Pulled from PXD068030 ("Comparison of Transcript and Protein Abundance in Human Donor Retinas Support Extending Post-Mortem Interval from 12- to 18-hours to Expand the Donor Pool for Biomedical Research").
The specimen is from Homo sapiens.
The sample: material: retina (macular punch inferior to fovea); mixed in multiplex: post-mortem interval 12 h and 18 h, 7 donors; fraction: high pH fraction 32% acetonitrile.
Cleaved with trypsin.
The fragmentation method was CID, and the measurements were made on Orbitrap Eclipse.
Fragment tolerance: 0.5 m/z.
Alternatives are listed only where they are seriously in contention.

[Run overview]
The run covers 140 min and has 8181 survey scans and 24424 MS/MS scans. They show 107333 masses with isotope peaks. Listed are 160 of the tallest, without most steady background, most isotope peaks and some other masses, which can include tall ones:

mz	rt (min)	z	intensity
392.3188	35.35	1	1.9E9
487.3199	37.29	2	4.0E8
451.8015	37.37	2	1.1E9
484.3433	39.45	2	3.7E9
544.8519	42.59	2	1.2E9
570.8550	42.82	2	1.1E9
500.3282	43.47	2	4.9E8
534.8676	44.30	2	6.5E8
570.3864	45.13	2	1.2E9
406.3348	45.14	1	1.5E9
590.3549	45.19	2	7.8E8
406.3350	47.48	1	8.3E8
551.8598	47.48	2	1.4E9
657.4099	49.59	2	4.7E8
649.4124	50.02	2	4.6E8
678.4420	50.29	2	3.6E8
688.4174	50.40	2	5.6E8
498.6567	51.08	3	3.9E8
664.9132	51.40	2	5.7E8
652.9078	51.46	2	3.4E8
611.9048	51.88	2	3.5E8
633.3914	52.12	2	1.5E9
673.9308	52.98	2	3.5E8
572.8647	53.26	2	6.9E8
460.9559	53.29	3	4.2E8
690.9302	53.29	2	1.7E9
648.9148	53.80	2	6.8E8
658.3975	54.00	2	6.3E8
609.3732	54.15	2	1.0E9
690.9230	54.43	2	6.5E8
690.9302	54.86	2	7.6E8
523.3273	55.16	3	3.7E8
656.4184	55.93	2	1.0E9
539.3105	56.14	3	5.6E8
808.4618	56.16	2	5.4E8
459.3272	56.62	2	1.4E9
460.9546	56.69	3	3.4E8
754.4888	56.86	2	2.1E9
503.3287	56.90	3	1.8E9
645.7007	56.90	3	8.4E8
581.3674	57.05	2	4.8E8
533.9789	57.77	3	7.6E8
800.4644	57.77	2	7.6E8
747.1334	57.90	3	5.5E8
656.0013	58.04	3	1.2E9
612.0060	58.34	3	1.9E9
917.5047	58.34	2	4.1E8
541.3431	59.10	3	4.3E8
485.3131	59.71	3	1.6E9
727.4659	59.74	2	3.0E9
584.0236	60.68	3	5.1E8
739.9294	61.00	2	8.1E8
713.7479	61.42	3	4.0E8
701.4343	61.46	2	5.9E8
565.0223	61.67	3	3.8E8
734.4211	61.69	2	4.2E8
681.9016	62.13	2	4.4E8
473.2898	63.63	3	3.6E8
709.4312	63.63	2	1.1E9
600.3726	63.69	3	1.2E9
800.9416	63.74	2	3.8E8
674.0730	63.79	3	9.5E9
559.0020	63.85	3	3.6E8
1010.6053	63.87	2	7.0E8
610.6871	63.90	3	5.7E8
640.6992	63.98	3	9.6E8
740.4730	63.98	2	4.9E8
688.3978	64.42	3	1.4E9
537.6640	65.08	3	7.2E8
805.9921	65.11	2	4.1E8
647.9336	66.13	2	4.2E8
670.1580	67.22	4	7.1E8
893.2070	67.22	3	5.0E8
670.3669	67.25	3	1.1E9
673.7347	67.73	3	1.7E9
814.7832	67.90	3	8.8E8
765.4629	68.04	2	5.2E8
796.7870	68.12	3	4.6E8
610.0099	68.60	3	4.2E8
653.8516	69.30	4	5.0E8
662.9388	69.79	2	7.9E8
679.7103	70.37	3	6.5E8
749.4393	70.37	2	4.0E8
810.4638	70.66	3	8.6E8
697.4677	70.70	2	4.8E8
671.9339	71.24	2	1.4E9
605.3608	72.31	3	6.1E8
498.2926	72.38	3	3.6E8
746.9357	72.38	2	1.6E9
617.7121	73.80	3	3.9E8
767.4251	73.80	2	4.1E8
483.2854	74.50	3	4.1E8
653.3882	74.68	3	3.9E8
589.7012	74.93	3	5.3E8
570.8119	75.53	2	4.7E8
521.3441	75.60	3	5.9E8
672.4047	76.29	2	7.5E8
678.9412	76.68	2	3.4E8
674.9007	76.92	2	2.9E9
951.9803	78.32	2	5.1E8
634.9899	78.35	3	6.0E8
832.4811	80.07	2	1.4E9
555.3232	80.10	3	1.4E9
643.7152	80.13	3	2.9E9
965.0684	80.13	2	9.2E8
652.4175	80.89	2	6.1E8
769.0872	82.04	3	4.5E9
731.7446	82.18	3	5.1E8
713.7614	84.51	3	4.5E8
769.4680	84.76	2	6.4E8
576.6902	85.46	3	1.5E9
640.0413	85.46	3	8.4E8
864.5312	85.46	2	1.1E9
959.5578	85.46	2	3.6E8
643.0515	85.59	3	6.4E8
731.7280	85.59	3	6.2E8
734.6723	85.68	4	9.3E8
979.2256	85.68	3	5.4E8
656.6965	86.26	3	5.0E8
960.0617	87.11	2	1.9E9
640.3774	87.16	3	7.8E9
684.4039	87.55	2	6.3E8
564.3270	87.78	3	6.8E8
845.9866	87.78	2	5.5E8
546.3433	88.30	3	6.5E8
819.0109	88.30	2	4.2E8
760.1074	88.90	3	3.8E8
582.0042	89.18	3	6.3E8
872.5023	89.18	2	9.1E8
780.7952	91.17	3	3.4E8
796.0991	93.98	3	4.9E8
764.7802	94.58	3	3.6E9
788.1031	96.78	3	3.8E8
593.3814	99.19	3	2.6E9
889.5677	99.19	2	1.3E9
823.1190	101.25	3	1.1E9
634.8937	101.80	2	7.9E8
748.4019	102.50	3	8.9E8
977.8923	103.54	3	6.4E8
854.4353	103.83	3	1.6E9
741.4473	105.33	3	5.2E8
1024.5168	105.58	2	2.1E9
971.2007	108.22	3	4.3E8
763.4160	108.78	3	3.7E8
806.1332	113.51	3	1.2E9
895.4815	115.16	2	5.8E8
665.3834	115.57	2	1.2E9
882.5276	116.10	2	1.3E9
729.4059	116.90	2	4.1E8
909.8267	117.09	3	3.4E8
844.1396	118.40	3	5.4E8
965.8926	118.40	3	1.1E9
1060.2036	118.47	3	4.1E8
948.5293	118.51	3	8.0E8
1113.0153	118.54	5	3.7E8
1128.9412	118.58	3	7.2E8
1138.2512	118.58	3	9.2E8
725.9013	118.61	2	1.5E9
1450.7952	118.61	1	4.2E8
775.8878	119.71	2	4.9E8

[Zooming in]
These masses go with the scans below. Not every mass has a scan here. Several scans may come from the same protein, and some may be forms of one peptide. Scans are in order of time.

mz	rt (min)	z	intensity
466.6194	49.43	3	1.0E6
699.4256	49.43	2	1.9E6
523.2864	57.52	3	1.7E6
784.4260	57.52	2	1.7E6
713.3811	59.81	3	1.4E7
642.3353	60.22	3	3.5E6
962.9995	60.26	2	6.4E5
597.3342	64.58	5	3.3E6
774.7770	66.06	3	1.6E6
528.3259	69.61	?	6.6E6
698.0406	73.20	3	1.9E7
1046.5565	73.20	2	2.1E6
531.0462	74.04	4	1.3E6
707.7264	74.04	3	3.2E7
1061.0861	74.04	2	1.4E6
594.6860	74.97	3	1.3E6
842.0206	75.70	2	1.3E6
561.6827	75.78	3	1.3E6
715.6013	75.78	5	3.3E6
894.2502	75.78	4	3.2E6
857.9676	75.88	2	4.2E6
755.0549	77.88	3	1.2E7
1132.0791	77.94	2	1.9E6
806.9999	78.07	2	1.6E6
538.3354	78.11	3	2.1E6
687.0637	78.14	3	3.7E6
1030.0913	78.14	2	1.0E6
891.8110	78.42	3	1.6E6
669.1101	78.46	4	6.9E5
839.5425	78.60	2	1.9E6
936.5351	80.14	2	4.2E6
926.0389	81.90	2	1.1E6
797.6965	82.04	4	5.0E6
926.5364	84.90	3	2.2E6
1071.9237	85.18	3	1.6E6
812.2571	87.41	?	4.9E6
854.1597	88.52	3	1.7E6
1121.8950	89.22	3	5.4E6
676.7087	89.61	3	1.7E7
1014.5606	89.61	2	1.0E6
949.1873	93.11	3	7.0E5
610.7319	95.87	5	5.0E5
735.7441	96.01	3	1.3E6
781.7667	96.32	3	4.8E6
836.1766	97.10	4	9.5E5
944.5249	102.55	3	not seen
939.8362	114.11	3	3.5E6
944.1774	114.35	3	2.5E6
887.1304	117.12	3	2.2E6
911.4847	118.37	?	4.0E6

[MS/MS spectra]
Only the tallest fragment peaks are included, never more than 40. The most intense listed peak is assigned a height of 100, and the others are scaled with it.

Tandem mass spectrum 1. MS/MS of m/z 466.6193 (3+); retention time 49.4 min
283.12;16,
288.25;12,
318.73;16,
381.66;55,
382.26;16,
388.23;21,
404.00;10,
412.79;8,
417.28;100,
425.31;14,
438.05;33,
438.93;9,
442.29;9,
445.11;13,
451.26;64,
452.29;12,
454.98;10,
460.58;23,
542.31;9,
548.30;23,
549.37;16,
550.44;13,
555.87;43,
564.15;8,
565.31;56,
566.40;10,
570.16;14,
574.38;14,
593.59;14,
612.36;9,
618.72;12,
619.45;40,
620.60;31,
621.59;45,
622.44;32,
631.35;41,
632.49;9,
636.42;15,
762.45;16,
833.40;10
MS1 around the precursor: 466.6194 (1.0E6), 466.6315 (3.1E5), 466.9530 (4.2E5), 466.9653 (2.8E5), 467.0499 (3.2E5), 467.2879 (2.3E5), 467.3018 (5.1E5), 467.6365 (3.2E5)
Top candidate: [+304.2071]-GVLGMANK[+304.2071]
Chance of being right: 0.98
Source protein: Probable inactive peptidyl-prolyl cis-trans isomerase-like 6 (PPIL6, Q8IXY8)
Peaks accounted for: y2²⁺ 283.12; y3²⁺ 318.73; b5²⁺ 381.66; y5²⁺ 412.79; b6²⁺ 417.28; y1 451.26; y1 13C 452.29; y2-NH3 548.30; y2 565.31; y2 13C 566.40; b3 574.38; b4 631.35; b4 13C 632.49; y3 636.42; b5 762.45; b6 833.40

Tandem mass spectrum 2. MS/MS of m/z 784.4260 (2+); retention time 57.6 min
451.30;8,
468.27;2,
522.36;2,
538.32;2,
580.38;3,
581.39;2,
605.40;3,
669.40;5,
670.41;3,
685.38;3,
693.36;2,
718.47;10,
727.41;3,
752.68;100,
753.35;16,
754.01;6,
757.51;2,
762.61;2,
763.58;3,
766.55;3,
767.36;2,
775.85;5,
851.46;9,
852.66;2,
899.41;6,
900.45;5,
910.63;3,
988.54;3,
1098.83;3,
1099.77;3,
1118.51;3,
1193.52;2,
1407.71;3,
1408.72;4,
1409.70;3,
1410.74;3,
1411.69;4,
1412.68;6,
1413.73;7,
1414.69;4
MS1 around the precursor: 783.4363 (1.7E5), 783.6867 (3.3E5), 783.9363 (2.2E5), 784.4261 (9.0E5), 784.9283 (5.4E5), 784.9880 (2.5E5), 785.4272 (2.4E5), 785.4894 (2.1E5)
Top candidate: [+304.2071]-AGFFGDAM[+15.9949]K[+304.2071]
Chance of being right: 0.90
Source protein: Basement membrane-specific heparan sulfate proteoglycan core protein (HSPG2, P98160)
Peaks accounted for: y1 451.30; y3 669.40; y3 13C 670.41; b4 727.41; b6 899.41; y6 988.54; y7-NH3 1118.51

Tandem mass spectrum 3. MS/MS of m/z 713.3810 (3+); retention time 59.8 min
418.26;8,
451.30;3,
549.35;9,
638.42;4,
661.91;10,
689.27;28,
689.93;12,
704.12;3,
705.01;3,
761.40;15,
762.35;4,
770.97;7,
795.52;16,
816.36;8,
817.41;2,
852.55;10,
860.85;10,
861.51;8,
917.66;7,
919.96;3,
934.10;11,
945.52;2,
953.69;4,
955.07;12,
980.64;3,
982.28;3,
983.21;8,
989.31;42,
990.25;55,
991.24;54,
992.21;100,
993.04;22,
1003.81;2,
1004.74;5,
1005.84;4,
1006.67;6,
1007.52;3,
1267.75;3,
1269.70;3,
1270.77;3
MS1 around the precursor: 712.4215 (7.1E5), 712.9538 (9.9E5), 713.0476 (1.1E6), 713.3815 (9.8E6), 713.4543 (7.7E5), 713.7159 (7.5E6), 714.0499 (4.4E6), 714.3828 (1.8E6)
Top candidate: [+304.2071]-LMPDK[+304.2071]ESMYYPR
Chance of being right: 0.99
Source protein: Ganglioside-induced differentiation-associated protein 1 (GDAP1, Q8TB36)
Peaks accounted for: b1 418.26; b2 549.35; b6²⁺ 661.91; y8²⁺ 689.27; b4 761.40; b4 13C 762.35; b8²⁺ 770.97; y10²⁺ 795.52; y6 816.36; y6 13C 817.41; b9²⁺ 852.55; y11²⁺ 860.85; b10²⁺ 934.10; y7 945.52

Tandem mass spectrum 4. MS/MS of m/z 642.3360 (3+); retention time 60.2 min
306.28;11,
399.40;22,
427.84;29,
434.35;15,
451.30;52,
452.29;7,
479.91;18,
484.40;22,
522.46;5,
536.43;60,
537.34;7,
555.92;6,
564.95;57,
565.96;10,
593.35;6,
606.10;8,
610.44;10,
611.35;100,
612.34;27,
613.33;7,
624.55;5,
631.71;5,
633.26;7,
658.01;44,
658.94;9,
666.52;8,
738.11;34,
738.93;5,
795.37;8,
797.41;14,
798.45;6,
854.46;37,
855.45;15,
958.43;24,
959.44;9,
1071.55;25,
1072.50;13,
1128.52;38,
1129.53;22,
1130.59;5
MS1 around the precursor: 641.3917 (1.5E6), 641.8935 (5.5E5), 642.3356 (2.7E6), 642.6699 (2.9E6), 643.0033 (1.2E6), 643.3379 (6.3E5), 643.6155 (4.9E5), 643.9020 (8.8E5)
Top candidate: [+304.2071]-TATGC[+57.0215]YIGWC[+57.0215]K[+304.2071]
Chance of being right: 0.99
Source protein: MICOS complex subunit MIC27 (APOOL, Q6UXV4)
Peaks accounted for: y2²⁺ 306.28; y3²⁺ 399.40; y4²⁺ 427.84; y1-NH3 434.35; y1 451.30; y1 13C 452.29; b6²⁺ 479.91; y5²⁺ 484.40; b7²⁺ 536.43; b8-H2O²⁺ 555.92; b8²⁺ 564.95; y2-H2O 593.35; y2 611.35; y2 13C 612.34; b9²⁺ 658.01; b10²⁺ 738.11; b5 795.37; y3 797.41; y3 13C 798.45; y4 854.46; y4 13C 855.45; b6 958.43; b6 13C 959.44; b7 1071.55; b7 13C 1072.50; b8 1128.52; b8 13C 1129.53

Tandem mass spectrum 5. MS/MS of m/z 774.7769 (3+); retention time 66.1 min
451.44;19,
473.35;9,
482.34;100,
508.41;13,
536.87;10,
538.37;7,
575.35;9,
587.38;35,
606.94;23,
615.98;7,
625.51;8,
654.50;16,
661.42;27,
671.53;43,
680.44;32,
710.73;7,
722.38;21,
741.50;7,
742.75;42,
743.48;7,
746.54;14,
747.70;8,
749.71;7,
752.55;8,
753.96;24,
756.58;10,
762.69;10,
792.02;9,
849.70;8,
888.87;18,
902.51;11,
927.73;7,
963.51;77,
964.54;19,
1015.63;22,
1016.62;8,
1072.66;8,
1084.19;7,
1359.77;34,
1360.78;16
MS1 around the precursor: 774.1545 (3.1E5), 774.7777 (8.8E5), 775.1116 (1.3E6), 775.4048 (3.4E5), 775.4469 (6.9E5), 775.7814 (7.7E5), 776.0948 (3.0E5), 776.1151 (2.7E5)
Top candidate: [+304.2071]-VIASNILGTGEPSGPSSK[+304.2071]
Chance of being right: 0.99
Source protein: Contactin-2 (CNTN2, Q02246)
Peaks accounted for: y1 451.44; y7²⁺ 482.34; b7²⁺ 508.41; b8²⁺ 536.87; y2 538.37; y9²⁺ 575.35; b9²⁺ 587.38; b10-H2O²⁺ 606.94; b10²⁺ 615.98; y3 625.51; y11²⁺ 654.50; b11-H2O²⁺ 671.53; b11²⁺ 680.44; y12²⁺ 710.73; y4 722.38; b14-H2O²⁺ 792.02; b15²⁺ 849.70; b6 902.51; b17-H2O²⁺ 927.73; y7 963.51; y7 13C 964.54; b7 1015.63; b7 13C 1016.62; b8 1072.66; b11 1359.77; b11 13C 1360.78

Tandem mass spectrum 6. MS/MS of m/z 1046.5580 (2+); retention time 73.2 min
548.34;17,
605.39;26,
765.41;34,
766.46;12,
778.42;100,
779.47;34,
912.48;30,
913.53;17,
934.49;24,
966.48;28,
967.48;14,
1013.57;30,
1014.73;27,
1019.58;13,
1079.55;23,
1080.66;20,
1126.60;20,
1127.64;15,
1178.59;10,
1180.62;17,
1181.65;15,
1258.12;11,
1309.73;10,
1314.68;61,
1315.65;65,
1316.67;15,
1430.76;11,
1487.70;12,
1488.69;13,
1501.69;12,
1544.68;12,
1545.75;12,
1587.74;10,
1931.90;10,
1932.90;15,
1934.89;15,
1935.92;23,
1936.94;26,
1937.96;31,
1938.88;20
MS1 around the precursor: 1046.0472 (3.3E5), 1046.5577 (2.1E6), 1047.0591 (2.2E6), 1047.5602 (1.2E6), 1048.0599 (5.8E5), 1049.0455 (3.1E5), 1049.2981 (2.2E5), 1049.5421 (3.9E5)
Top candidate: [+304.2071]-SLSADGMLTFC[+57.0215]GPK[+304.2071]
Chance of being right: 0.99
Source protein: Alpha-crystallin A chain (CRYAA, P02489)
Peaks accounted for: y2 548.34; y3 605.39; y4 765.41; y4 13C 766.46; b5 778.42; b5 13C 779.47; y5 912.48; y5 13C 913.53; b7 966.48; b7 13C 967.48; y6 1013.57; b8 1079.55; b8 13C 1080.66; y7 1126.60; y7 13C 1127.64; b9 1180.62; b9 13C 1181.65; b10-H2O 1309.73; y9 1314.68; b11 1487.70; b11 13C 1488.69; b12 1544.68; b12 13C 1545.75; y12 1587.74

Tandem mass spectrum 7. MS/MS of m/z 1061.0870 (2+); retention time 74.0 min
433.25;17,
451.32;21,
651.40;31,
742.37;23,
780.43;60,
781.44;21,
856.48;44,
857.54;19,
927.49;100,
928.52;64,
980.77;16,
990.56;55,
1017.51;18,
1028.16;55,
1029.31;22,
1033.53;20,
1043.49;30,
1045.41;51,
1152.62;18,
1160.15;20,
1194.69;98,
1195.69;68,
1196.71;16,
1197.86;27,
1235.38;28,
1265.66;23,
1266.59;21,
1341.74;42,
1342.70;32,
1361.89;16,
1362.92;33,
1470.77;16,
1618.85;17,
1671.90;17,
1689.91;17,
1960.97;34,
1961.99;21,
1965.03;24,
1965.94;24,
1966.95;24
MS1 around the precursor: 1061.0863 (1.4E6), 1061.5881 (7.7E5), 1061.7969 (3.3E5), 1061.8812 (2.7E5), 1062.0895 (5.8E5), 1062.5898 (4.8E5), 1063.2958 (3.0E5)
Top candidate: [+304.2071]-QAFEFPQINYQK[+304.2071]
Chance of being right: 0.99
Source protein: Retinoid isomerohydrolase (RPE65, Q16518)
Peaks accounted for: b1 433.25; y1 451.32; b3 651.40; y3 742.37; b4 780.43; b4 13C 781.44; y4 856.48; y4 13C 857.54; b5 927.49; b5 13C 928.52; b7 1152.62; y7 1194.69; y7 13C 1195.69; b8 1265.66; b8 13C 1266.59; y8 1341.74; y8 13C 1342.70; y9 1470.77; y11-NH3 1671.90

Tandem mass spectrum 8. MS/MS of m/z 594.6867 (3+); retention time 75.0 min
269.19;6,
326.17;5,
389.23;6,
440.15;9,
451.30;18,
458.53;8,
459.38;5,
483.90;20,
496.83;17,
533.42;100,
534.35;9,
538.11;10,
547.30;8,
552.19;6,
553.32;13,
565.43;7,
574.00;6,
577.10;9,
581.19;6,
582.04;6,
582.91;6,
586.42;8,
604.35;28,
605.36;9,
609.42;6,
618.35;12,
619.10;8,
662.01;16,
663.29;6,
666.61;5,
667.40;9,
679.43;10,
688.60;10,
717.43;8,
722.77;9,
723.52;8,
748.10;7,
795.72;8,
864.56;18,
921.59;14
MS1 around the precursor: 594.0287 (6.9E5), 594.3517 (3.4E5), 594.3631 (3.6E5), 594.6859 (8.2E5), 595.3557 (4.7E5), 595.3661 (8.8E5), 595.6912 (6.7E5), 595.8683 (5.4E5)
Top candidate: [+304.2071]-ISQAYVVLGSATLR
Chance of being right: 0.90
Source protein: DnaJ homolog subfamily C member 30, mitochondrial (DNAJC30, Q96LL9)
Peaks accounted for: y3 389.23; y9²⁺ 458.53; b6²⁺ 483.90; b7²⁺ 533.42; y5 547.30; y6-H2O 586.42; y6 604.35; b9-H2O²⁺ 609.42; b9²⁺ 618.35; b10²⁺ 662.01; b11-H2O²⁺ 688.60; y7 717.43; b12²⁺ 748.10

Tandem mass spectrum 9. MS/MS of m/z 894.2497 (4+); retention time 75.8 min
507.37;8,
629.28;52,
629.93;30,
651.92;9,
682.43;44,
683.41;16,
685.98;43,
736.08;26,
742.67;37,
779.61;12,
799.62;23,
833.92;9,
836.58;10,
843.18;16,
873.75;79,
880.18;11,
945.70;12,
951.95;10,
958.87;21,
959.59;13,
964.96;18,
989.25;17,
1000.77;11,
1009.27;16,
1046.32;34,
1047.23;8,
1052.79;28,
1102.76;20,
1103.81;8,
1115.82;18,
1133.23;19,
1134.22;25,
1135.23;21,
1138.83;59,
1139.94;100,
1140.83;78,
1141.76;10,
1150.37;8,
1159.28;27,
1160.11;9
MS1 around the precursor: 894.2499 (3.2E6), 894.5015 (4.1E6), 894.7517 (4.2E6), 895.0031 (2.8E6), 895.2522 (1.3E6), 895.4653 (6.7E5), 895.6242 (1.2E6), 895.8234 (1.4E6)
Top candidate: [+304.2071]-K[+304.2071]FEEDIINSMSNSPATSK[+304.2071]PPVTLR
Chance of being right: 0.99
Source protein: Poly(rC)-binding protein 3 (PCBP3, P57721)
Peaks accounted for: b3²⁺ 507.37; b5²⁺ 629.28; y9²⁺ 651.92; y6 682.43; y6 13C 683.41; b6²⁺ 685.98; b7²⁺ 742.67; y12²⁺ 779.61; b8²⁺ 799.62; y13²⁺ 836.58; b9²⁺ 843.18; y14²⁺ 880.18; y15²⁺ 945.70; b11²⁺ 951.95; b18³⁺ 964.96; y16²⁺ 989.25; b12²⁺ 1009.27; y17²⁺ 1046.32; b13²⁺ 1052.79; y18²⁺ 1102.76; b23³⁺ 1134.22; y19-H2O²⁺ 1150.37; y19²⁺ 1159.28

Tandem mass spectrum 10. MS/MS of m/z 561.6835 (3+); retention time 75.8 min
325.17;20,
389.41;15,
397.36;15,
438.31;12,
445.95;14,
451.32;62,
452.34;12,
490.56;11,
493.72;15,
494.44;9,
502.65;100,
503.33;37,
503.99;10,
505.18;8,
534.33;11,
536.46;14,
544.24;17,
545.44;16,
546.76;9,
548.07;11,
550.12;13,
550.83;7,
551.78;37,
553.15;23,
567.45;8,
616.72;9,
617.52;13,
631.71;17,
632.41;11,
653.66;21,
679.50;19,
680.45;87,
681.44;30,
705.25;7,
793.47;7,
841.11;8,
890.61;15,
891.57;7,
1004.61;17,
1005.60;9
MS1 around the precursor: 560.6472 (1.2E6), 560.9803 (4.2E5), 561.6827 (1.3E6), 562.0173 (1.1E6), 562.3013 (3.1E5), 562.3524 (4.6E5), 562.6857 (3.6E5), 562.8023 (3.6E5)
Top candidate: [+304.2071]-YVLPLNIDK[+304.2071]
Chance of being right: 0.99
Source protein: Retinoid isomerohydrolase (RPE65, Q16518)
Peaks accounted for: b4²⁺ 389.41; y4²⁺ 397.36; b5²⁺ 445.95; y1 451.32; y1 13C 452.34; y6²⁺ or b6²⁺ 502.65; b2 567.45; y3 679.50; b3 680.45; b3 13C 681.44; y4 793.47; b5 890.61; b5 13C 891.57; b6 1004.61; b6 13C 1005.60

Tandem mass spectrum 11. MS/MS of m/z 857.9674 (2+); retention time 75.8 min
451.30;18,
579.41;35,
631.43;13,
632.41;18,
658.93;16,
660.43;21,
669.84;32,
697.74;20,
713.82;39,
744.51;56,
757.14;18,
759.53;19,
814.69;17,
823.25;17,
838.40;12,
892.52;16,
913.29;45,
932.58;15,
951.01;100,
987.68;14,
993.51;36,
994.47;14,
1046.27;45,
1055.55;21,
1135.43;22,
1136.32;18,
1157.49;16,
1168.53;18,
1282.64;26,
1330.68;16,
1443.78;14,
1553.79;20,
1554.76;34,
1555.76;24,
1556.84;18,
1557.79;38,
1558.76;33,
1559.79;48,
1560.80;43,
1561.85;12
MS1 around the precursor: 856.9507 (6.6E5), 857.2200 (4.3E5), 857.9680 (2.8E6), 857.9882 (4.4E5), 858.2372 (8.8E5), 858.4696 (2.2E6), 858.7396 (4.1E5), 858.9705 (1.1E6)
Top candidate: [+304.2071]-QNIYC[+57.0215]SLFLPR
Chance of being right: 0.90
Source protein: Coiled-coil domain-containing protein 127 (CCDC127, Q96BQ5)
Peaks accounted for: a3 632.41; b3 660.43; b4 823.25; y7 892.52; y8 1055.55; y9 1168.53; y10 1282.64; b8 1330.68; b9 1443.78

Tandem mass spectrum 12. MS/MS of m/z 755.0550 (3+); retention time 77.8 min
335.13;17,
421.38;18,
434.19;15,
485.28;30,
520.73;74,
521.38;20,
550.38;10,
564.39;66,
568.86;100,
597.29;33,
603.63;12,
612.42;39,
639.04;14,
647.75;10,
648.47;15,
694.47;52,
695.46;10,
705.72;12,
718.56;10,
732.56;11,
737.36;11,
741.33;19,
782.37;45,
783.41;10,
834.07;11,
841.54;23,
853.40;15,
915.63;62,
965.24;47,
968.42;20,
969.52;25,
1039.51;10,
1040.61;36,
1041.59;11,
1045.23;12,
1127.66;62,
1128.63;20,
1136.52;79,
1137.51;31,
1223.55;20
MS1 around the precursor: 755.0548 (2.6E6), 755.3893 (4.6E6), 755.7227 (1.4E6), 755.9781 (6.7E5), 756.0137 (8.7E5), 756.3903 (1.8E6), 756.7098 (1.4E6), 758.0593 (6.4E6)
Top candidate: [+304.2071]-LYIFQASPADAGQYVC[+57.0215]R
Chance of being right: 0.99
Source protein: Basement membrane-specific heparan sulfate proteoglycan core protein (HSPG2, P98160)
Peaks accounted for: y2 335.13; b4²⁺ 421.38; y3 434.19; y9²⁺ 520.73; y10²⁺ 568.86; y4 597.29; y11²⁺ 612.42; y12²⁺ 647.75; b9²⁺ 648.47; b3 694.47; b3 13C 695.46; b10²⁺ 705.72; b11-H2O²⁺ 732.56; b11²⁺ 741.33; y6 782.37; y6 13C 783.41; b13²⁺ 834.07; b4 841.54; y7 853.40; b14²⁺ 915.63; b15²⁺ 965.24; y8 968.42; b5 969.52; y9 1039.51; b6 1040.61; b6 13C 1041.59; b16²⁺ 1045.23; b7 1127.66; b7 13C 1128.63; y10 1136.52; y10 13C 1137.51; y11 1223.55

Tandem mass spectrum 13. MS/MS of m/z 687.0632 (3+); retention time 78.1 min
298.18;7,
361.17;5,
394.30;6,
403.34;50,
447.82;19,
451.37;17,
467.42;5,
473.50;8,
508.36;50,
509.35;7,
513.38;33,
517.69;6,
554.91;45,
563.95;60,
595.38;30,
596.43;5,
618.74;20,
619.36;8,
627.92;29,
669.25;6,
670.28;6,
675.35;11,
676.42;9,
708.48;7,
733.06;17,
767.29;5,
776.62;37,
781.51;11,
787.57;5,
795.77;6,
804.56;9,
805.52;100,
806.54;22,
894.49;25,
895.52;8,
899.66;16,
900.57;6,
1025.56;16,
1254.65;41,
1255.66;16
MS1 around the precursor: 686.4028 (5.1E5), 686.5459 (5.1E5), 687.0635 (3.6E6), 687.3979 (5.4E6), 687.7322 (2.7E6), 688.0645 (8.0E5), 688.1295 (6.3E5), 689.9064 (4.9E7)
Top candidate: [+304.2071]-VDVYIMTQPLSGK[+304.2071]
Chance of being right: 0.99
Source protein: Membrane-associated phosphatidylinositol transfer protein 1 (PITPNM1, O00562)
Peaks accounted for: y3²⁺ 298.18; y5²⁺ 403.34; b5²⁺ 447.82; y1 451.37; y6²⁺ 467.42; y2 508.36; y2 13C 509.35; b6²⁺ 513.38; y7²⁺ 517.69; b7-H2O²⁺ 554.91; b7²⁺ 563.95; y3 595.38; y3 13C 596.43; b8²⁺ 627.92; y4 708.48; b10²⁺ 733.06; b11²⁺ 776.62; b4 781.51; y5-H2O 787.57; y5 805.52; y5 13C 806.54; b5 894.49; b5 13C 895.52; b6 1025.56; b8 1254.65; b8 13C 1255.66

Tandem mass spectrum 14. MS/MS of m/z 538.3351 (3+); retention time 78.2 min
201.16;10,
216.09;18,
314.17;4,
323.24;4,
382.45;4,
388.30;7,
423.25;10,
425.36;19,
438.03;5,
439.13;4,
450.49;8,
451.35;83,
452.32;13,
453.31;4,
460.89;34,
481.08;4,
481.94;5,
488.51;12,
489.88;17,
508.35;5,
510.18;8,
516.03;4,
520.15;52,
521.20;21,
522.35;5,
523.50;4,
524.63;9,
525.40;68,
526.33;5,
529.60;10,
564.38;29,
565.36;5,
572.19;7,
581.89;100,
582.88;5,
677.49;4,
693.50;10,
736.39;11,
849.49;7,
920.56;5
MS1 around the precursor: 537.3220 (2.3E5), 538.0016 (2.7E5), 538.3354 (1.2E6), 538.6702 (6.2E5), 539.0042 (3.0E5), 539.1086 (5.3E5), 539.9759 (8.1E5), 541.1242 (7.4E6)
Top candidate: [+304.2071]-FQGVIAELK[+304.2071]
Chance of being right: 0.99
Source protein: Collagen alpha-1(XVIII) chain (COL18A1, P39060)
Peaks accounted for: b5²⁺ 425.36; y1 451.35; b6²⁺ 460.89; y7-H2O²⁺ 508.35; b7²⁺ 525.40; y2 564.38; y2 13C 565.36; y3 693.50; b4 736.39; b5 849.49; b6 920.56

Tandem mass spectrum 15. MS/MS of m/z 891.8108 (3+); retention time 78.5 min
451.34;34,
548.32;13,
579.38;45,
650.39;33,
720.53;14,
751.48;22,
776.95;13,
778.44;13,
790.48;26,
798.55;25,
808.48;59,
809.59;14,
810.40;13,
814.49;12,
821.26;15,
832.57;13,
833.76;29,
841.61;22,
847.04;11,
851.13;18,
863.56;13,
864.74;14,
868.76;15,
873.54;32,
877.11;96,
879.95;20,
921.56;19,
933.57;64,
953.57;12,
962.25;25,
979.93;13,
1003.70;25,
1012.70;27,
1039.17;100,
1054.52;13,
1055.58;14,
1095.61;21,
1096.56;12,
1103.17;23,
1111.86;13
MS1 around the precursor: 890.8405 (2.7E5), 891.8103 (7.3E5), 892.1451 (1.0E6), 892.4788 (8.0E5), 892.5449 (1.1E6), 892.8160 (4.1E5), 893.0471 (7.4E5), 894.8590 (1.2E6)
Top candidate: [+304.2071]-PSDAGTYVC[+57.0215]LAQNALGTAQK[+304.2071]
Chance of being right: 0.90
Source protein: Basement membrane-specific heparan sulfate proteoglycan core protein (HSPG2, P98160)
Peaks accounted for: y1 451.34; y2 579.38; y3 650.39; b11²⁺ 720.53; y4 751.48; y5 808.48; y5 13C 809.59; b13-H2O²⁺ 832.57; b13²⁺ 841.61; b14²⁺ 877.11; y6 921.56; b15²⁺ 933.57; b16²⁺ 962.25; b17-H2O²⁺ 1003.70; b17²⁺ 1012.70; b18-H2O²⁺ 1039.17; b8 1095.61; b8 13C 1096.56; b19-H2O²⁺ 1103.17

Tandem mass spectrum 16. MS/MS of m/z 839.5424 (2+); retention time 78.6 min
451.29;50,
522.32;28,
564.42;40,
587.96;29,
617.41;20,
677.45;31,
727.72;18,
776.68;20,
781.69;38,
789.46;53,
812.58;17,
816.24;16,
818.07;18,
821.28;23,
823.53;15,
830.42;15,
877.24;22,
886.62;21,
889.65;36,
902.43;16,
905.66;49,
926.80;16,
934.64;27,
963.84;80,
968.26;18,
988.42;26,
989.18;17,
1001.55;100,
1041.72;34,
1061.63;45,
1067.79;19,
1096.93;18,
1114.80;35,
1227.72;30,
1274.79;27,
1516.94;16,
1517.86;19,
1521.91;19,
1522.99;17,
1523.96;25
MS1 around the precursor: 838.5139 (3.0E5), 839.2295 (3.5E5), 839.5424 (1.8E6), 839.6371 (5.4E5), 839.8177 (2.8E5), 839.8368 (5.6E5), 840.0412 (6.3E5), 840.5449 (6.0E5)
Top candidate: [+304.2071]-VNVGDIVIIK[+304.2071]
Chance of being right: 0.99
Source protein: Isoform 3 of Phospholipid-transporting ATPase IA (ATP8A1, Q9Y2Q0-3)
Peaks accounted for: y1 451.29; y7-H2O²⁺ 522.32; y2 564.42; b3 617.41; y3 677.45; y4 776.68; b5 789.46; precursor-H2O²⁺ 830.42; y5 889.65; b6 902.43; b7 1001.55; y7 1061.63; b8 1114.80; b9 1227.72; y9 1274.79

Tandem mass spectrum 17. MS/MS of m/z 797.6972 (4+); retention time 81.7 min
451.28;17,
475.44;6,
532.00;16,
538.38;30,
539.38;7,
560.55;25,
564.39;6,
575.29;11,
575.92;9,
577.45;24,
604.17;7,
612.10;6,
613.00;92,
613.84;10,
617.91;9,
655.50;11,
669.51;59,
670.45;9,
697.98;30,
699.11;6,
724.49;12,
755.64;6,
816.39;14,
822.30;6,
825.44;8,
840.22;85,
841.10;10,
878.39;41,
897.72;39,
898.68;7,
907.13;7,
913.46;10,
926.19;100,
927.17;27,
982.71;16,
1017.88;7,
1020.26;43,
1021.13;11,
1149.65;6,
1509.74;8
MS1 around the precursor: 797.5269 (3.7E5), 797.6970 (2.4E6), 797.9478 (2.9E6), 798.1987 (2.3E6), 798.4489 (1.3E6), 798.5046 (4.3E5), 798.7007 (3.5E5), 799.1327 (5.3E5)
Top candidate: [+304.2071]-AVEFEC[+57.0215]LALGDPK[+304.2071]PQVTWSK[+304.2071]
Chance of being right: 0.99
Source protein: Basement membrane-specific heparan sulfate proteoglycan core protein (HSPG2, P98160)
Peaks accounted for: y1 451.28; b2 475.44; y2 538.38; y2 13C 539.38; y7²⁺ 575.29; b7²⁺ 577.45; b8²⁺ 613.00; y11³⁺ 617.91; y12³⁺ 655.50; b9²⁺ 669.51; b10²⁺ 697.98; y3 724.49; b11²⁺ 755.64; y4 825.44; y9²⁺ 840.22; y10²⁺ 897.72; y11²⁺ 926.19; y12²⁺ 982.71; b13²⁺ 1020.26; y7 1149.65; b11 1509.74

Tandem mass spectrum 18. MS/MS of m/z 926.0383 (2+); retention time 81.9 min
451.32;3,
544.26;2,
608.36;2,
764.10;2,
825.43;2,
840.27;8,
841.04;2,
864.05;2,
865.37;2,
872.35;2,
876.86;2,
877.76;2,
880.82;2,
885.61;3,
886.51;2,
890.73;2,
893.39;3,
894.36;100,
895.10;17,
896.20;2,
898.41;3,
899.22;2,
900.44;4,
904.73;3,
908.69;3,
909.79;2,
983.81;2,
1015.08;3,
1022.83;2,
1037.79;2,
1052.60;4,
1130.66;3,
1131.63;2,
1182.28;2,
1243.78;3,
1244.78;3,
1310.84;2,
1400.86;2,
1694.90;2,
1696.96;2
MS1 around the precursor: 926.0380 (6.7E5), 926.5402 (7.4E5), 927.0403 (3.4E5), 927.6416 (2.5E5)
Top candidate: [+304.2071]-M[+15.9949]GVITVSGLAGLVSAR
Chance of being right: 0.60
Source protein: MICOS complex subunit MIC27 (APOOL, Q6UXV4), if the peptide is right
Peaks accounted for: b3 608.36; a6 893.39; y12 1130.66; y12 13C 1131.63; y13 1243.78; y13 13C 1244.78

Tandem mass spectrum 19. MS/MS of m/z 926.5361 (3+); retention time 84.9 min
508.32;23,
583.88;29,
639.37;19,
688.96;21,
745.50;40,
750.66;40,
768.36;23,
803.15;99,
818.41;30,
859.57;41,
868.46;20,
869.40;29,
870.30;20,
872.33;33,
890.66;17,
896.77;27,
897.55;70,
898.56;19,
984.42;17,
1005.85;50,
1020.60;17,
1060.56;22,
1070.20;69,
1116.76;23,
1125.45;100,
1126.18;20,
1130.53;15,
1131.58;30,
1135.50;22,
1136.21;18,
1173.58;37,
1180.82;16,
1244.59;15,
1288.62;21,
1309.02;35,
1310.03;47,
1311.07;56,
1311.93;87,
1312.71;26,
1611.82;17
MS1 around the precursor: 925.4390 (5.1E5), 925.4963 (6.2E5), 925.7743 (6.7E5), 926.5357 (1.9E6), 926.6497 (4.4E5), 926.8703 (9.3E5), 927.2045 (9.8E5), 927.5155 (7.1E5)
Top candidate: [+304.2071]-LQSTK[+304.2071]PIIDLYEEMGK[+304.2071]
Chance of being right: 0.99
Source protein: UMP-CMP kinase (CMPK1, P30085)
Peaks accounted for: y2 508.32; b5²⁺ 583.88; y3 639.37; b7²⁺ 688.96; b8²⁺ 745.50; y4 768.36; b9²⁺ 803.15; b10²⁺ 859.57; y5 897.55; y5 13C 898.56; b12²⁺ 1005.85; y6 1060.56; b13²⁺ 1070.20; y14²⁺ 1116.76; b14²⁺ 1135.50; y7 1173.58; y15²⁺ 1180.82; y8 1288.62; y11 1611.82

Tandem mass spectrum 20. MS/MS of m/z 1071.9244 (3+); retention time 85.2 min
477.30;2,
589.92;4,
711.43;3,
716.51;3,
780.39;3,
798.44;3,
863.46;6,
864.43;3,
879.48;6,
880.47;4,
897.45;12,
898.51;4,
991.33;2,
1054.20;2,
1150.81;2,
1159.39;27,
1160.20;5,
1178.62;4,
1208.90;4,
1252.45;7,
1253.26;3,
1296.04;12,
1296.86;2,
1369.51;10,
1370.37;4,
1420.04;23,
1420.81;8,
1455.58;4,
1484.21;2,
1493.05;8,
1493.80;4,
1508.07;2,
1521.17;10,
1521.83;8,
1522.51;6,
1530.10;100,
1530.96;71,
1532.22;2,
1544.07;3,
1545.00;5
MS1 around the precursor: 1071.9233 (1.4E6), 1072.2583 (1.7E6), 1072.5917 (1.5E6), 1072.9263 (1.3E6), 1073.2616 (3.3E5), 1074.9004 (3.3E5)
Top candidate: [+304.2071]-ATFSSVPLAASISAVSLEVAQPGPSNRPR
Chance of being right: 0.90
Source protein: Basement membrane-specific heparan sulfate proteoglycan core protein (HSPG2, P98160)
Peaks accounted for: b2 477.30; b4 711.43; b5-H2O 780.39; b5 798.44; y8-NH3 863.46; y8-NH3 13C 864.43; b6-H2O 879.48; b6 897.45; b6 13C 898.51; y21²⁺ 1054.20; y23²⁺ 1159.39; y24²⁺ 1208.90; y25²⁺ 1252.45; y26²⁺ 1296.04; y27²⁺ 1369.51; y28²⁺ 1420.04

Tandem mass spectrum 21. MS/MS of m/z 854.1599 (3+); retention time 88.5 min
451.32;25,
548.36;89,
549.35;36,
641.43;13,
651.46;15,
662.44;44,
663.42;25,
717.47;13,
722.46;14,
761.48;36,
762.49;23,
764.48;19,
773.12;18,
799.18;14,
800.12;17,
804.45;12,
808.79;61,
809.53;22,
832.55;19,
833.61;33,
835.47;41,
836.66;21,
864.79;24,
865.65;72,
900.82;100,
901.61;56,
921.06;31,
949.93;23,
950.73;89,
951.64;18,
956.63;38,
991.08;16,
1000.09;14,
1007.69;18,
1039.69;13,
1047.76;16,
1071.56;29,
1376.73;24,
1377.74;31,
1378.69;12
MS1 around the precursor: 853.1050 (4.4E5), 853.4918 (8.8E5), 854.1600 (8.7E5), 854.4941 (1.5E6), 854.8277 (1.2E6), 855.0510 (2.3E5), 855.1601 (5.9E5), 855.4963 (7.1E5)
Top candidate: [+304.2071]-WLISTDLDQPAAIAVNPK[+304.2071]
Chance of being right: 0.90
Source protein: Low-density lipoprotein receptor-related protein 2 (LRP2, P98164)
Peaks accounted for: y1 451.32; y2 548.36; y2 13C 549.35; y3 662.44; y3 13C 663.42; b3 717.47; y4 761.48; y4 13C 762.49; b11²⁺ 773.12; b4 804.45; b12²⁺ 808.79; y5 832.55; b13²⁺ 864.79; b14²⁺ 900.82; b15²⁺ 949.93; b9 1376.73

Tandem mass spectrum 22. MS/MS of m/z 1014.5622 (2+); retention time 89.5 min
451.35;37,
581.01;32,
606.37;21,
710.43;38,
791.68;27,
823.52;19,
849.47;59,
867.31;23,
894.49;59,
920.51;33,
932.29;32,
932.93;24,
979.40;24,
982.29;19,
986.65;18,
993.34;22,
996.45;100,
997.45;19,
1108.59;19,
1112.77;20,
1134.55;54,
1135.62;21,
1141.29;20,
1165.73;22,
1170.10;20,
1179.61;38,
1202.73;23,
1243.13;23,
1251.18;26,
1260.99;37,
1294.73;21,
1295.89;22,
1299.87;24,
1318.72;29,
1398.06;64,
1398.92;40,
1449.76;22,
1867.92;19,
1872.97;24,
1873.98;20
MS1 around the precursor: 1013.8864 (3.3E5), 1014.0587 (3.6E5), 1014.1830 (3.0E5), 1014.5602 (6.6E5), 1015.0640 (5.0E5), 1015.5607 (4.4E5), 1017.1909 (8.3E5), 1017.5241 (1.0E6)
Top candidate: [+304.2071]-MAVQDAVDALMQK[+304.2071]
Chance of being right: 0.99
Source protein: Ran GTPase-activating protein 1 (RANGAP1, P46060)
Peaks accounted for: y1 451.35; b3 606.37; y3 710.43; y4 823.52; b5 849.47; y5 894.49; b6 920.51; y7 1108.59; b8 1134.55; b8 13C 1135.62; y8 1179.61; y9 1294.73; b10 1318.72; b11 1449.76

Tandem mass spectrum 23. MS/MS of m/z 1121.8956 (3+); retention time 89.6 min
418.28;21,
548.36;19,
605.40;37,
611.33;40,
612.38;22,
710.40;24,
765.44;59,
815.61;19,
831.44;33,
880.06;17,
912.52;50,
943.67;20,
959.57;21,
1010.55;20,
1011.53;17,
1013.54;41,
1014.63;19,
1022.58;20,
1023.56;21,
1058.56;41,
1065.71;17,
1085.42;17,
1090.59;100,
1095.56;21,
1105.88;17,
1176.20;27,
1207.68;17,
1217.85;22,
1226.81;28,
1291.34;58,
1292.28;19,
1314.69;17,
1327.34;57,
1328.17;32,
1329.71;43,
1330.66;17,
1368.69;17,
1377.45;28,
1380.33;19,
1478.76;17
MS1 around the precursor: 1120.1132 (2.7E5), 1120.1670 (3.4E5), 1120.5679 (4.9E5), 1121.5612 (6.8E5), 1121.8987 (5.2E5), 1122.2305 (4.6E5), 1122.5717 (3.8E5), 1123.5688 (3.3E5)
Against scan 6, the neutral mass is about 1271.56 Da heavier. Recurring here: scan 6's y2, y3, y4, y5, y6 and y9.
Top candidate: [+304.2071]-LPSNVDQSALSC[+57.0215]SLSADGMLTFC[+57.0215]GPK[+304.2071]
Chance of being right: 0.90
Source protein: Alpha-crystallin A chain (CRYAA, P02489)
Peaks accounted for: b1 418.28; y2 548.36; y3 605.40; y4 765.44; b5 815.61; b14-H2O²⁺ 880.06; y5 912.52; y6 1013.54; y6 13C 1014.63; b7 1058.56; y17-H2O²⁺ 1065.71; b20²⁺ 1176.20; y20²⁺ or b21-H2O²⁺ 1217.85; b21²⁺ 1226.81; b22-H2O²⁺ 1291.34; y9 1314.69; b10 1329.71; b10 13C 1330.66; b23²⁺ 1380.33

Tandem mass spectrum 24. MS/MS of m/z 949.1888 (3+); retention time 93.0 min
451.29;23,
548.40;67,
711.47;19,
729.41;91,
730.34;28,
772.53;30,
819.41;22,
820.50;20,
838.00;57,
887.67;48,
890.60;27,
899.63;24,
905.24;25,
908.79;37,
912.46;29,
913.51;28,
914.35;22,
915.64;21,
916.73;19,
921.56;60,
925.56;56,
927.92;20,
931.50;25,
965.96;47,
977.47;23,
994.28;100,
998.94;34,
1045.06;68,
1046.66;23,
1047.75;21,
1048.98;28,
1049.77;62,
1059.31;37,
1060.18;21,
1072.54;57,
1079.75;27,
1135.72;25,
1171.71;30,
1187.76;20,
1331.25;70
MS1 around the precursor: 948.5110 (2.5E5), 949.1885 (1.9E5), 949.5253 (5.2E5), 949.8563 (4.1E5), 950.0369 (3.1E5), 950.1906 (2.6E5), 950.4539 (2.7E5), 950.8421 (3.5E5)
Top candidate: [+304.2071]-LVTIMLANNETGIVM[+15.9949]PVPEISQR
Chance of being right: 0.60
Source protein: Selenocysteine lyase (SCLY, Q96I15), if the peptide is right
Peaks accounted for: y6-H2O 711.47; y6 729.41; y6 13C 730.34; b12-H2O²⁺ 772.53; b13²⁺ 838.00; b14²⁺ 887.67; y8 925.56; b7 1046.66; b17²⁺ 1059.31; y9 1072.54; y10 1171.71

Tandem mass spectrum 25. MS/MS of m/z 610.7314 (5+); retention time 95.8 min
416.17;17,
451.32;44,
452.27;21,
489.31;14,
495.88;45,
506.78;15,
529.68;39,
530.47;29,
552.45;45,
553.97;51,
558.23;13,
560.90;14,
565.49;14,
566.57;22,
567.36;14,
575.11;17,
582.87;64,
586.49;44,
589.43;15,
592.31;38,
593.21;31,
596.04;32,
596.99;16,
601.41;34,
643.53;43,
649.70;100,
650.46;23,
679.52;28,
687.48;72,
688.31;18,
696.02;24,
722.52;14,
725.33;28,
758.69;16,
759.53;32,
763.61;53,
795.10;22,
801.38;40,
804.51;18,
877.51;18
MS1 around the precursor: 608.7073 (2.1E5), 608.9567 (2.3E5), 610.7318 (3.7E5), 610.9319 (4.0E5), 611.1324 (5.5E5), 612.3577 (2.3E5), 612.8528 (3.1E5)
Top candidate: [+304.2071]-ALC[+57.0215]LDLLSLSAAC[+57.0215]DALDQHNLK[+304.2071]
Chance of being right: 0.99
Source protein: Dystrophin (DMD, P11532)
Peaks accounted for: y1 451.32; b2 489.31; y7²⁺ 586.49; y9²⁺ 679.52; y16³⁺ 687.48; b11-H2O²⁺ 722.52; y17³⁺ 725.33; y10²⁺ 759.53; y18³⁺ 763.61; y11²⁺ 795.10; y19³⁺ 801.38; b5 877.51

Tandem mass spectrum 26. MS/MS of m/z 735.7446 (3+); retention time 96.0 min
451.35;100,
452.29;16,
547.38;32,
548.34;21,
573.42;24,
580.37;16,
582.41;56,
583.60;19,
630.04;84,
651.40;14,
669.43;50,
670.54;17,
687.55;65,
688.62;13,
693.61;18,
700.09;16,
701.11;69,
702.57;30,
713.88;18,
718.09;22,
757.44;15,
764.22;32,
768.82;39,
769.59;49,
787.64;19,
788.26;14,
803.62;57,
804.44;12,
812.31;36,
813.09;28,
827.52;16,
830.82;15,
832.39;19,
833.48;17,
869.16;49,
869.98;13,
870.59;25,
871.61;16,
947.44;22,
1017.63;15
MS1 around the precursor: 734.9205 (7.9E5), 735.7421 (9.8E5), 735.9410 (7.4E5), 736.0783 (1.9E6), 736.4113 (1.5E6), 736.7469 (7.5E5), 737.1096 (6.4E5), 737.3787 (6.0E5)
Top candidate: [+304.2071]-LEPLLM[+15.9949]QLDYSMK[+304.2071]
Chance of being right: 0.99
Source protein: Reticulophagy regulator 2 (RETREG2, Q8NC44)
Peaks accounted for: y1 451.35; y1 13C 452.29; b2 547.38; b7²⁺ 573.42; y2 582.41; y2 13C 583.60; b8²⁺ 630.04; y3-H2O 651.40; y3 669.43; y3 13C 670.54; b9²⁺ 687.55; b4 757.44; b10²⁺ 768.82; b11-H2O²⁺ 803.62; b11²⁺ 812.31; y4 832.39; b12-H2O²⁺ 869.16; b5 870.59; b5 13C 871.61; y5 947.44; b6 1017.63

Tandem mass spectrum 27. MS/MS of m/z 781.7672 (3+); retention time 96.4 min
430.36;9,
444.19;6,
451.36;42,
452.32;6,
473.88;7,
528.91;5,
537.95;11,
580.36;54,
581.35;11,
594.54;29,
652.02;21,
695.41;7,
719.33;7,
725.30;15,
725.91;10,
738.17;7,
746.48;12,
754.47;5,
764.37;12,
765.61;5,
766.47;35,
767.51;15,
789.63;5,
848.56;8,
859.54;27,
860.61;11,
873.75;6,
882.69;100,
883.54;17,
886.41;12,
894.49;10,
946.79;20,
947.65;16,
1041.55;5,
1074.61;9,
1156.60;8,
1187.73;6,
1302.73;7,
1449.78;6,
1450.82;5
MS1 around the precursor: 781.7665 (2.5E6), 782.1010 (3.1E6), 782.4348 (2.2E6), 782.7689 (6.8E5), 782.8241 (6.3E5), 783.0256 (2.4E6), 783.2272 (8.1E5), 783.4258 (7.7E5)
Top candidate: [+304.2071]-LQEALSQLDFQWEK[+304.2071]
Chance of being right: 0.99
Source protein: Dystrophin (DMD, P11532)
Peaks accounted for: b5²⁺ 430.36; y1 451.36; y1 13C 452.32; b6²⁺ 473.88; b7-H2O²⁺ 528.91; b7²⁺ 537.95; y2 580.36; y2 13C 581.35; b8²⁺ 594.54; b9²⁺ 652.02; b10²⁺ 725.30; b4 746.48; y3 766.47; y3 13C 767.51; b11²⁺ 789.63; b5 859.54; b5 13C 860.61; b12²⁺ 882.69; y4 894.49; y5 1041.55; b7 1074.61; y6 1156.60; b8 1187.73; b9 1302.73; b10 1449.78; b10 13C 1450.82

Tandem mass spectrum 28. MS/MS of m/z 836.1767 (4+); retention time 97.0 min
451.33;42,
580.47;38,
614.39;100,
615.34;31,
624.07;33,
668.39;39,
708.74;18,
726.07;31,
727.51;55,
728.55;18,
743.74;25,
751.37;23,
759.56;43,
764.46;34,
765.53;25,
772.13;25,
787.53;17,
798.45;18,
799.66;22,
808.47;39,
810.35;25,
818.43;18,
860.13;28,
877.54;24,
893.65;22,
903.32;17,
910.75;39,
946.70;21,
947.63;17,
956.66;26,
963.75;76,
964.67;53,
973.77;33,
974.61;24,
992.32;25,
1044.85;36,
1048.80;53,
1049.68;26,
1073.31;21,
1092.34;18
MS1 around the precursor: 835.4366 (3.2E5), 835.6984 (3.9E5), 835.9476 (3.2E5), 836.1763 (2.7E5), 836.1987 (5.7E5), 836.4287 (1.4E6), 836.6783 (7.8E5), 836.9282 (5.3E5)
Top candidate: [+304.2071]-AMSAVLC[+57.0215]C[+57.0215]GPVFDNVGLSPDGYLYK[+304.2071]
Chance of being right: 0.99
Source protein: Protein furry homolog (FRY, Q5TBA9)
Peaks accounted for: y1 451.33; y7²⁺ 580.47; y2 614.39; y2 13C 615.34; y8²⁺ 624.07; y3 727.51; y3 13C 728.55; b5 764.46; b12²⁺ 799.66; b6 877.54; y14²⁺ 946.70; b15²⁺ 963.75; b16²⁺ 992.32; y16²⁺ 1044.85; b17²⁺ 1048.80; y17²⁺ 1073.31; b18²⁺ 1092.34

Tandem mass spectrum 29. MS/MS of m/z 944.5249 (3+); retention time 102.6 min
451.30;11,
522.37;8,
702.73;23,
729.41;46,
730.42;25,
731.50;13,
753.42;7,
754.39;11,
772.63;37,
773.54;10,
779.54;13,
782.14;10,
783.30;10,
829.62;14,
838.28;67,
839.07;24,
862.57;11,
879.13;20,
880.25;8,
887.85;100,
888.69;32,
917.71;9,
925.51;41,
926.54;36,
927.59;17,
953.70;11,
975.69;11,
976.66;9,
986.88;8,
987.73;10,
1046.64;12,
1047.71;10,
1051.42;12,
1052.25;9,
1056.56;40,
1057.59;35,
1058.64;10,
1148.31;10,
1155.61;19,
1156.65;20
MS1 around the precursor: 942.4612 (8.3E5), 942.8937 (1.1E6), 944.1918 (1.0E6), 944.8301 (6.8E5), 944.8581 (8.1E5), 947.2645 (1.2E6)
Top candidate: [+304.2071]-LVTIMLANNETGIVMPVPEISQR as its M+2 isotope
Chance of being right: 0.75
Next best: [+304.2071]-LVTIMLAN[+0.9840]NETGIVMPVPEISQR as its M+1 isotope (confidence 0.10); [+304.2071]-LVTIMLANN[+0.9840]ETGIVMPVPEISQR as its M+1 isotope (confidence 0.10)
Either deamidation, or the instrument picked a heavier isotope.
Source protein: Selenocysteine lyase (SCLY, Q96I15)
Peaks accounted for (best match): y6 729.41; y6 13C 730.42; b11²⁺ 753.42; b12-H2O²⁺ 772.63; b13²⁺ 838.28; b5 862.57; b14²⁺ 887.85; y8 925.51; b6 or y18-H2O²⁺ 975.69; b7 1046.64; b17²⁺ 1051.42; y9 1056.56; y10 1155.61

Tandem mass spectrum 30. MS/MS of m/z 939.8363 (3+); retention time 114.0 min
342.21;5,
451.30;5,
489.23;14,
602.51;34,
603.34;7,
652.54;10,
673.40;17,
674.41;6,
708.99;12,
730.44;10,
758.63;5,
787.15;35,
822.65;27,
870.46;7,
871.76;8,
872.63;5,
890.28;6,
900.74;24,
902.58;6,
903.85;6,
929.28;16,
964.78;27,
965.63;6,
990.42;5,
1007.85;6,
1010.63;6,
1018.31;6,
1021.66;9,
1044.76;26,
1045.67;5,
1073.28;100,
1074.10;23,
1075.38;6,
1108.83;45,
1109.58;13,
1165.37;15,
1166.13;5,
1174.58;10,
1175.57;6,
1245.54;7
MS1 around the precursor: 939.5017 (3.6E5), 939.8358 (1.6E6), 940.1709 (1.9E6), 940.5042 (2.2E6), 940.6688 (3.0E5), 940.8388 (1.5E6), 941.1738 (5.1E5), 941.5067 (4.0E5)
Top candidate: [+42.0106]-ALDFLAGC[+57.0215]AGGVAGVLVGHPFDTVK[+304.2071]
Chance of being right: 0.99
Source protein: Mitochondrial basic amino acids transporter (SLC25A29, Q8N8R3)
Peaks accounted for: b3 342.21; y1 451.30; b4 489.23; b5 602.51; b5 13C 603.34; y9²⁺ 652.54; b6 673.40; b6 13C 674.41; y10²⁺ 708.99; b7 730.44; y11²⁺ 758.63; y12²⁺ 787.15; y13²⁺ 822.65; y15²⁺ 900.74; y16²⁺ 929.28; y17²⁺ 964.78; y6 1010.63; y18²⁺ 1044.76; y19²⁺ 1073.28; y20²⁺ 1108.83; y21²⁺ 1165.37; b12 1174.58; b12 13C 1175.57; b13 1245.54

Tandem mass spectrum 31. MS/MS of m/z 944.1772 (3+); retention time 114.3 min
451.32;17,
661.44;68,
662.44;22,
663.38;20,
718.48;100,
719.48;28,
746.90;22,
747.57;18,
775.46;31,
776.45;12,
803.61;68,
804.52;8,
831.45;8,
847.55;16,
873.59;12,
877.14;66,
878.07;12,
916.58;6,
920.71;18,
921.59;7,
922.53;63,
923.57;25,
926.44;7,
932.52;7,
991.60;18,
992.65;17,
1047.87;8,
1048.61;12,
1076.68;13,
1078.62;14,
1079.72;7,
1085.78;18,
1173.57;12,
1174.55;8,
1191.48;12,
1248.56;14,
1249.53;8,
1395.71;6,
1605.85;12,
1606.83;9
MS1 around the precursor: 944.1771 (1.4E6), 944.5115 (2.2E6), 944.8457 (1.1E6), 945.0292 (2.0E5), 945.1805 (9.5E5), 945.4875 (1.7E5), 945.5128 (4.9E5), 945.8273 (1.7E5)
Top candidate: [+304.2071]-DELLFPSWEALFSGSEGPLK[+304.2071]
Chance of being right: 0.99
Source protein: Collagen alpha-1(XVIII) chain (COL18A1, P39060)
Peaks accounted for: y1 451.32; y3 661.44; y4 718.48; y4 13C 719.48; b10²⁺ 746.90; b4 775.46; b4 13C 776.45; b11²⁺ 803.61; y5 847.55; b12²⁺ 877.14; y6-H2O 916.58; b13²⁺ 920.71; b5 922.53; b5 13C 923.57; y7 991.60; b16-H2O²⁺ 1047.87; y8 1078.62; y8 13C 1079.72; b17²⁺ 1085.78; b11 1605.85; b11 13C 1606.83

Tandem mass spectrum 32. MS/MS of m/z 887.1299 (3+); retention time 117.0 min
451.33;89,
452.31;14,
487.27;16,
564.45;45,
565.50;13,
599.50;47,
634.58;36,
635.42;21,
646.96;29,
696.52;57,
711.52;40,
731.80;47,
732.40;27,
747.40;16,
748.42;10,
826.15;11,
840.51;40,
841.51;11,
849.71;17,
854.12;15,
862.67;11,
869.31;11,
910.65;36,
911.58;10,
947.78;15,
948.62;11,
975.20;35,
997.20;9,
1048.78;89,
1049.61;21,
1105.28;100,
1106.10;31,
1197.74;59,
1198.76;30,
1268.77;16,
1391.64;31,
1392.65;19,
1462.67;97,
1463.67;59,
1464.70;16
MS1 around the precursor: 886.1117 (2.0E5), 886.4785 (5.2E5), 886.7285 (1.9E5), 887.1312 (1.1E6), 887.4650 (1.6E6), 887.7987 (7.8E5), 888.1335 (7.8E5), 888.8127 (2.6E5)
Top candidate: [+304.2071]-YFDM[+15.9949]WGGDVAPFIEFLK[+304.2071]
Chance of being right: 0.90
Source protein: Protein FAM3C (FAM3C, Q92520)
Peaks accounted for: y1 451.33; y1 13C 452.31; y2 564.45; y2 13C 565.50; y7²⁺ 599.50; b8²⁺ 646.96; b9²⁺ 696.52; y3 711.52; b10²⁺ 731.80; y4 840.51; y4 13C 841.51; b12²⁺ 854.12; b13²⁺ 910.65; b14²⁺ 975.20; b15²⁺ 1048.78; b16²⁺ 1105.28; y7 1197.74; y7 13C 1198.76; y8 1268.77; b9 1391.64; b9 13C 1392.65; b10 1462.67; b10 13C 1463.67

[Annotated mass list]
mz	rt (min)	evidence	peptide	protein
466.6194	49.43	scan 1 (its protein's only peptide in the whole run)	[+304.2071]-GVLGMANK[+304.2071]	PPIL6 (rests on one peptide)
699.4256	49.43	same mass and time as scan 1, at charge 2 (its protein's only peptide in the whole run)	[+304.2071]-GVLGMANK[+304.2071]	PPIL6 (rests on one peptide)
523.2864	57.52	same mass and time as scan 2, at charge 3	[+304.2071]-AGFFGDAM[+15.9949]K[+304.2071]	HSPG2
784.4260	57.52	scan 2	[+304.2071]-AGFFGDAM[+15.9949]K[+304.2071]	HSPG2
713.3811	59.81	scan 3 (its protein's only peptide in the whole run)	[+304.2071]-LMPDK[+304.2071]ESMYYPR	GDAP1 (rests on one peptide)
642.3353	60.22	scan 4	[+304.2071]-TATGC[+57.0215]YIGWC[+57.0215]K[+304.2071]	APOOL
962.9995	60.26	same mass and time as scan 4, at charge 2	[+304.2071]-TATGC[+57.0215]YIGWC[+57.0215]K[+304.2071]	APOOL
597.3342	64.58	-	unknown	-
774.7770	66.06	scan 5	[+304.2071]-VIASNILGTGEPSGPSSK[+304.2071]	CNTN2
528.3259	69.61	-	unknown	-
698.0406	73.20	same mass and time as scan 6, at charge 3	[+304.2071]-SLSADGMLTFC[+57.0215]GPK[+304.2071]	CRYAA
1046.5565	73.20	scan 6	[+304.2071]-SLSADGMLTFC[+57.0215]GPK[+304.2071]	CRYAA
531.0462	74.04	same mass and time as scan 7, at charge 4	[+304.2071]-QAFEFPQINYQK[+304.2071]	RPE65
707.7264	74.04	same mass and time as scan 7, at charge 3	[+304.2071]-QAFEFPQINYQK[+304.2071]	RPE65
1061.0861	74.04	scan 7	[+304.2071]-QAFEFPQINYQK[+304.2071]	RPE65
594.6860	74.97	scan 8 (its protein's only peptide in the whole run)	[+304.2071]-ISQAYVVLGSATLR	DNAJC30 (rests on one peptide)
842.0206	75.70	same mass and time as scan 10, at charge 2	[+304.2071]-YVLPLNIDK[+304.2071]	RPE65
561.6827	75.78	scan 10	[+304.2071]-YVLPLNIDK[+304.2071]	RPE65
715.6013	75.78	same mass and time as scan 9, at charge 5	[+304.2071]-K[+304.2071]FEEDIINSMSNSPATSK[+304.2071]PPVTLR	PCBP3
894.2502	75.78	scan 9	[+304.2071]-K[+304.2071]FEEDIINSMSNSPATSK[+304.2071]PPVTLR	PCBP3
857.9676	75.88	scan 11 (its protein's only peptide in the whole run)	[+304.2071]-QNIYC[+57.0215]SLFLPR	CCDC127 (rests on one peptide)
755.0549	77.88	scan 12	[+304.2071]-LYIFQASPADAGQYVC[+57.0215]R	HSPG2
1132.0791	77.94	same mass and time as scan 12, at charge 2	[+304.2071]-LYIFQASPADAGQYVC[+57.0215]R	HSPG2
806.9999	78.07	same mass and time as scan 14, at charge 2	[+304.2071]-FQGVIAELK[+304.2071]	COL18A1
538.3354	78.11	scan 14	[+304.2071]-FQGVIAELK[+304.2071]	COL18A1
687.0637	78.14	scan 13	[+304.2071]-VDVYIMTQPLSGK[+304.2071]	PITPNM1
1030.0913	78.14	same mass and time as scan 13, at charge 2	[+304.2071]-VDVYIMTQPLSGK[+304.2071]	PITPNM1
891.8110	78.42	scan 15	[+304.2071]-PSDAGTYVC[+57.0215]LAQNALGTAQK[+304.2071]	HSPG2
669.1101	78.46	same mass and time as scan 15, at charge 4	[+304.2071]-PSDAGTYVC[+57.0215]LAQNALGTAQK[+304.2071]	HSPG2
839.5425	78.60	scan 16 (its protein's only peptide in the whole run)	[+304.2071]-VNVGDIVIIK[+304.2071]	ATP8A1 (rests on one peptide)
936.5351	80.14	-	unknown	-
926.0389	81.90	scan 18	[+304.2071]-M[+15.9949]GVITVSGLAGLVSAR (uncertain)	APOOL, if the peptide is right
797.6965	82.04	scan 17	[+304.2071]-AVEFEC[+57.0215]LALGDPK[+304.2071]PQVTWSK[+304.2071]	HSPG2
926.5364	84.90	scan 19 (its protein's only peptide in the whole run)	[+304.2071]-LQSTK[+304.2071]PIIDLYEEMGK[+304.2071]	CMPK1 (rests on one peptide)
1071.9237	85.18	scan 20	[+304.2071]-ATFSSVPLAASISAVSLEVAQPGPSNRPR	HSPG2
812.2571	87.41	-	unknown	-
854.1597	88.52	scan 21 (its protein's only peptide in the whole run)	[+304.2071]-WLISTDLDQPAAIAVNPK[+304.2071]	LRP2 (rests on one peptide)
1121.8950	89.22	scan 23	[+304.2071]-LPSNVDQSALSC[+57.0215]SLSADGMLTFC[+57.0215]GPK[+304.2071]	CRYAA
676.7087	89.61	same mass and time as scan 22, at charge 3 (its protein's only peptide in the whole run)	[+304.2071]-MAVQDAVDALMQK[+304.2071]	RANGAP1 (rests on one peptide)
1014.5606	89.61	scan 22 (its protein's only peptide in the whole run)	[+304.2071]-MAVQDAVDALMQK[+304.2071]	RANGAP1 (rests on one peptide)
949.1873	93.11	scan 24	[+304.2071]-LVTIMLANNETGIVM[+15.9949]PVPEISQR (uncertain)	SCLY, if the peptide is right
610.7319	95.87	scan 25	[+304.2071]-ALC[+57.0215]LDLLSLSAAC[+57.0215]DALDQHNLK[+304.2071]	DMD
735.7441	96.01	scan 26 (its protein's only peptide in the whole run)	[+304.2071]-LEPLLM[+15.9949]QLDYSMK[+304.2071]	RETREG2 (rests on one peptide)
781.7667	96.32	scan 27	[+304.2071]-LQEALSQLDFQWEK[+304.2071]	DMD
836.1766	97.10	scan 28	[+304.2071]-AMSAVLC[+57.0215]C[+57.0215]GPVFDNVGLSPDGYLYK[+304.2071]	FRY
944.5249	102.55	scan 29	[+304.2071]-LVTIMLANNETGIVMPVPEISQR as its M+2 isotope (uncertain)	SCLY
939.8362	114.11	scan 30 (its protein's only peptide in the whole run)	[+42.0106]-ALDFLAGC[+57.0215]AGGVAGVLVGHPFDTVK[+304.2071]	SLC25A29 (rests on one peptide)
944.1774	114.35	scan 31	[+304.2071]-DELLFPSWEALFSGSEGPLK[+304.2071]	COL18A1
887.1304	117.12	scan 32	[+304.2071]-YFDM[+15.9949]WGGDVAPFIEFLK[+304.2071]	FAM3C
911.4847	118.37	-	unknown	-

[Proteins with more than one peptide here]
- Scans 2, 12, 15, 17 and 20: 5 peptides of Basement membrane-specific heparan sulfate proteoglycan core protein (HSPG2, P98160). These scans cover residues 797-805, 1495-1523, 2296-2312, 3177-3196 and 3505-3524 of its 4391 residues.
- Scans 6 and 23: 2 peptides of Alpha-crystallin A chain (CRYAA, P02489). These scans cover residues 120-145 of its 173 residues.
- Scans 7 and 10: 2 peptides of Retinoid isomerohydrolase (RPE65, Q16518). These scans cover residues 368-376 and 414-425 of its 533 residues.
- Scans 14 and 31: 2 peptides of Collagen alpha-1(XVIII) chain (COL18A1, P39060). These scans cover residues 631-639 and 1647-1666 of its 1754 residues.
- Scans 25 and 27: 2 peptides of Dystrophin (DMD, P11532). These scans cover residues 2074-2087 and 3118-3139 of its 3685 residues.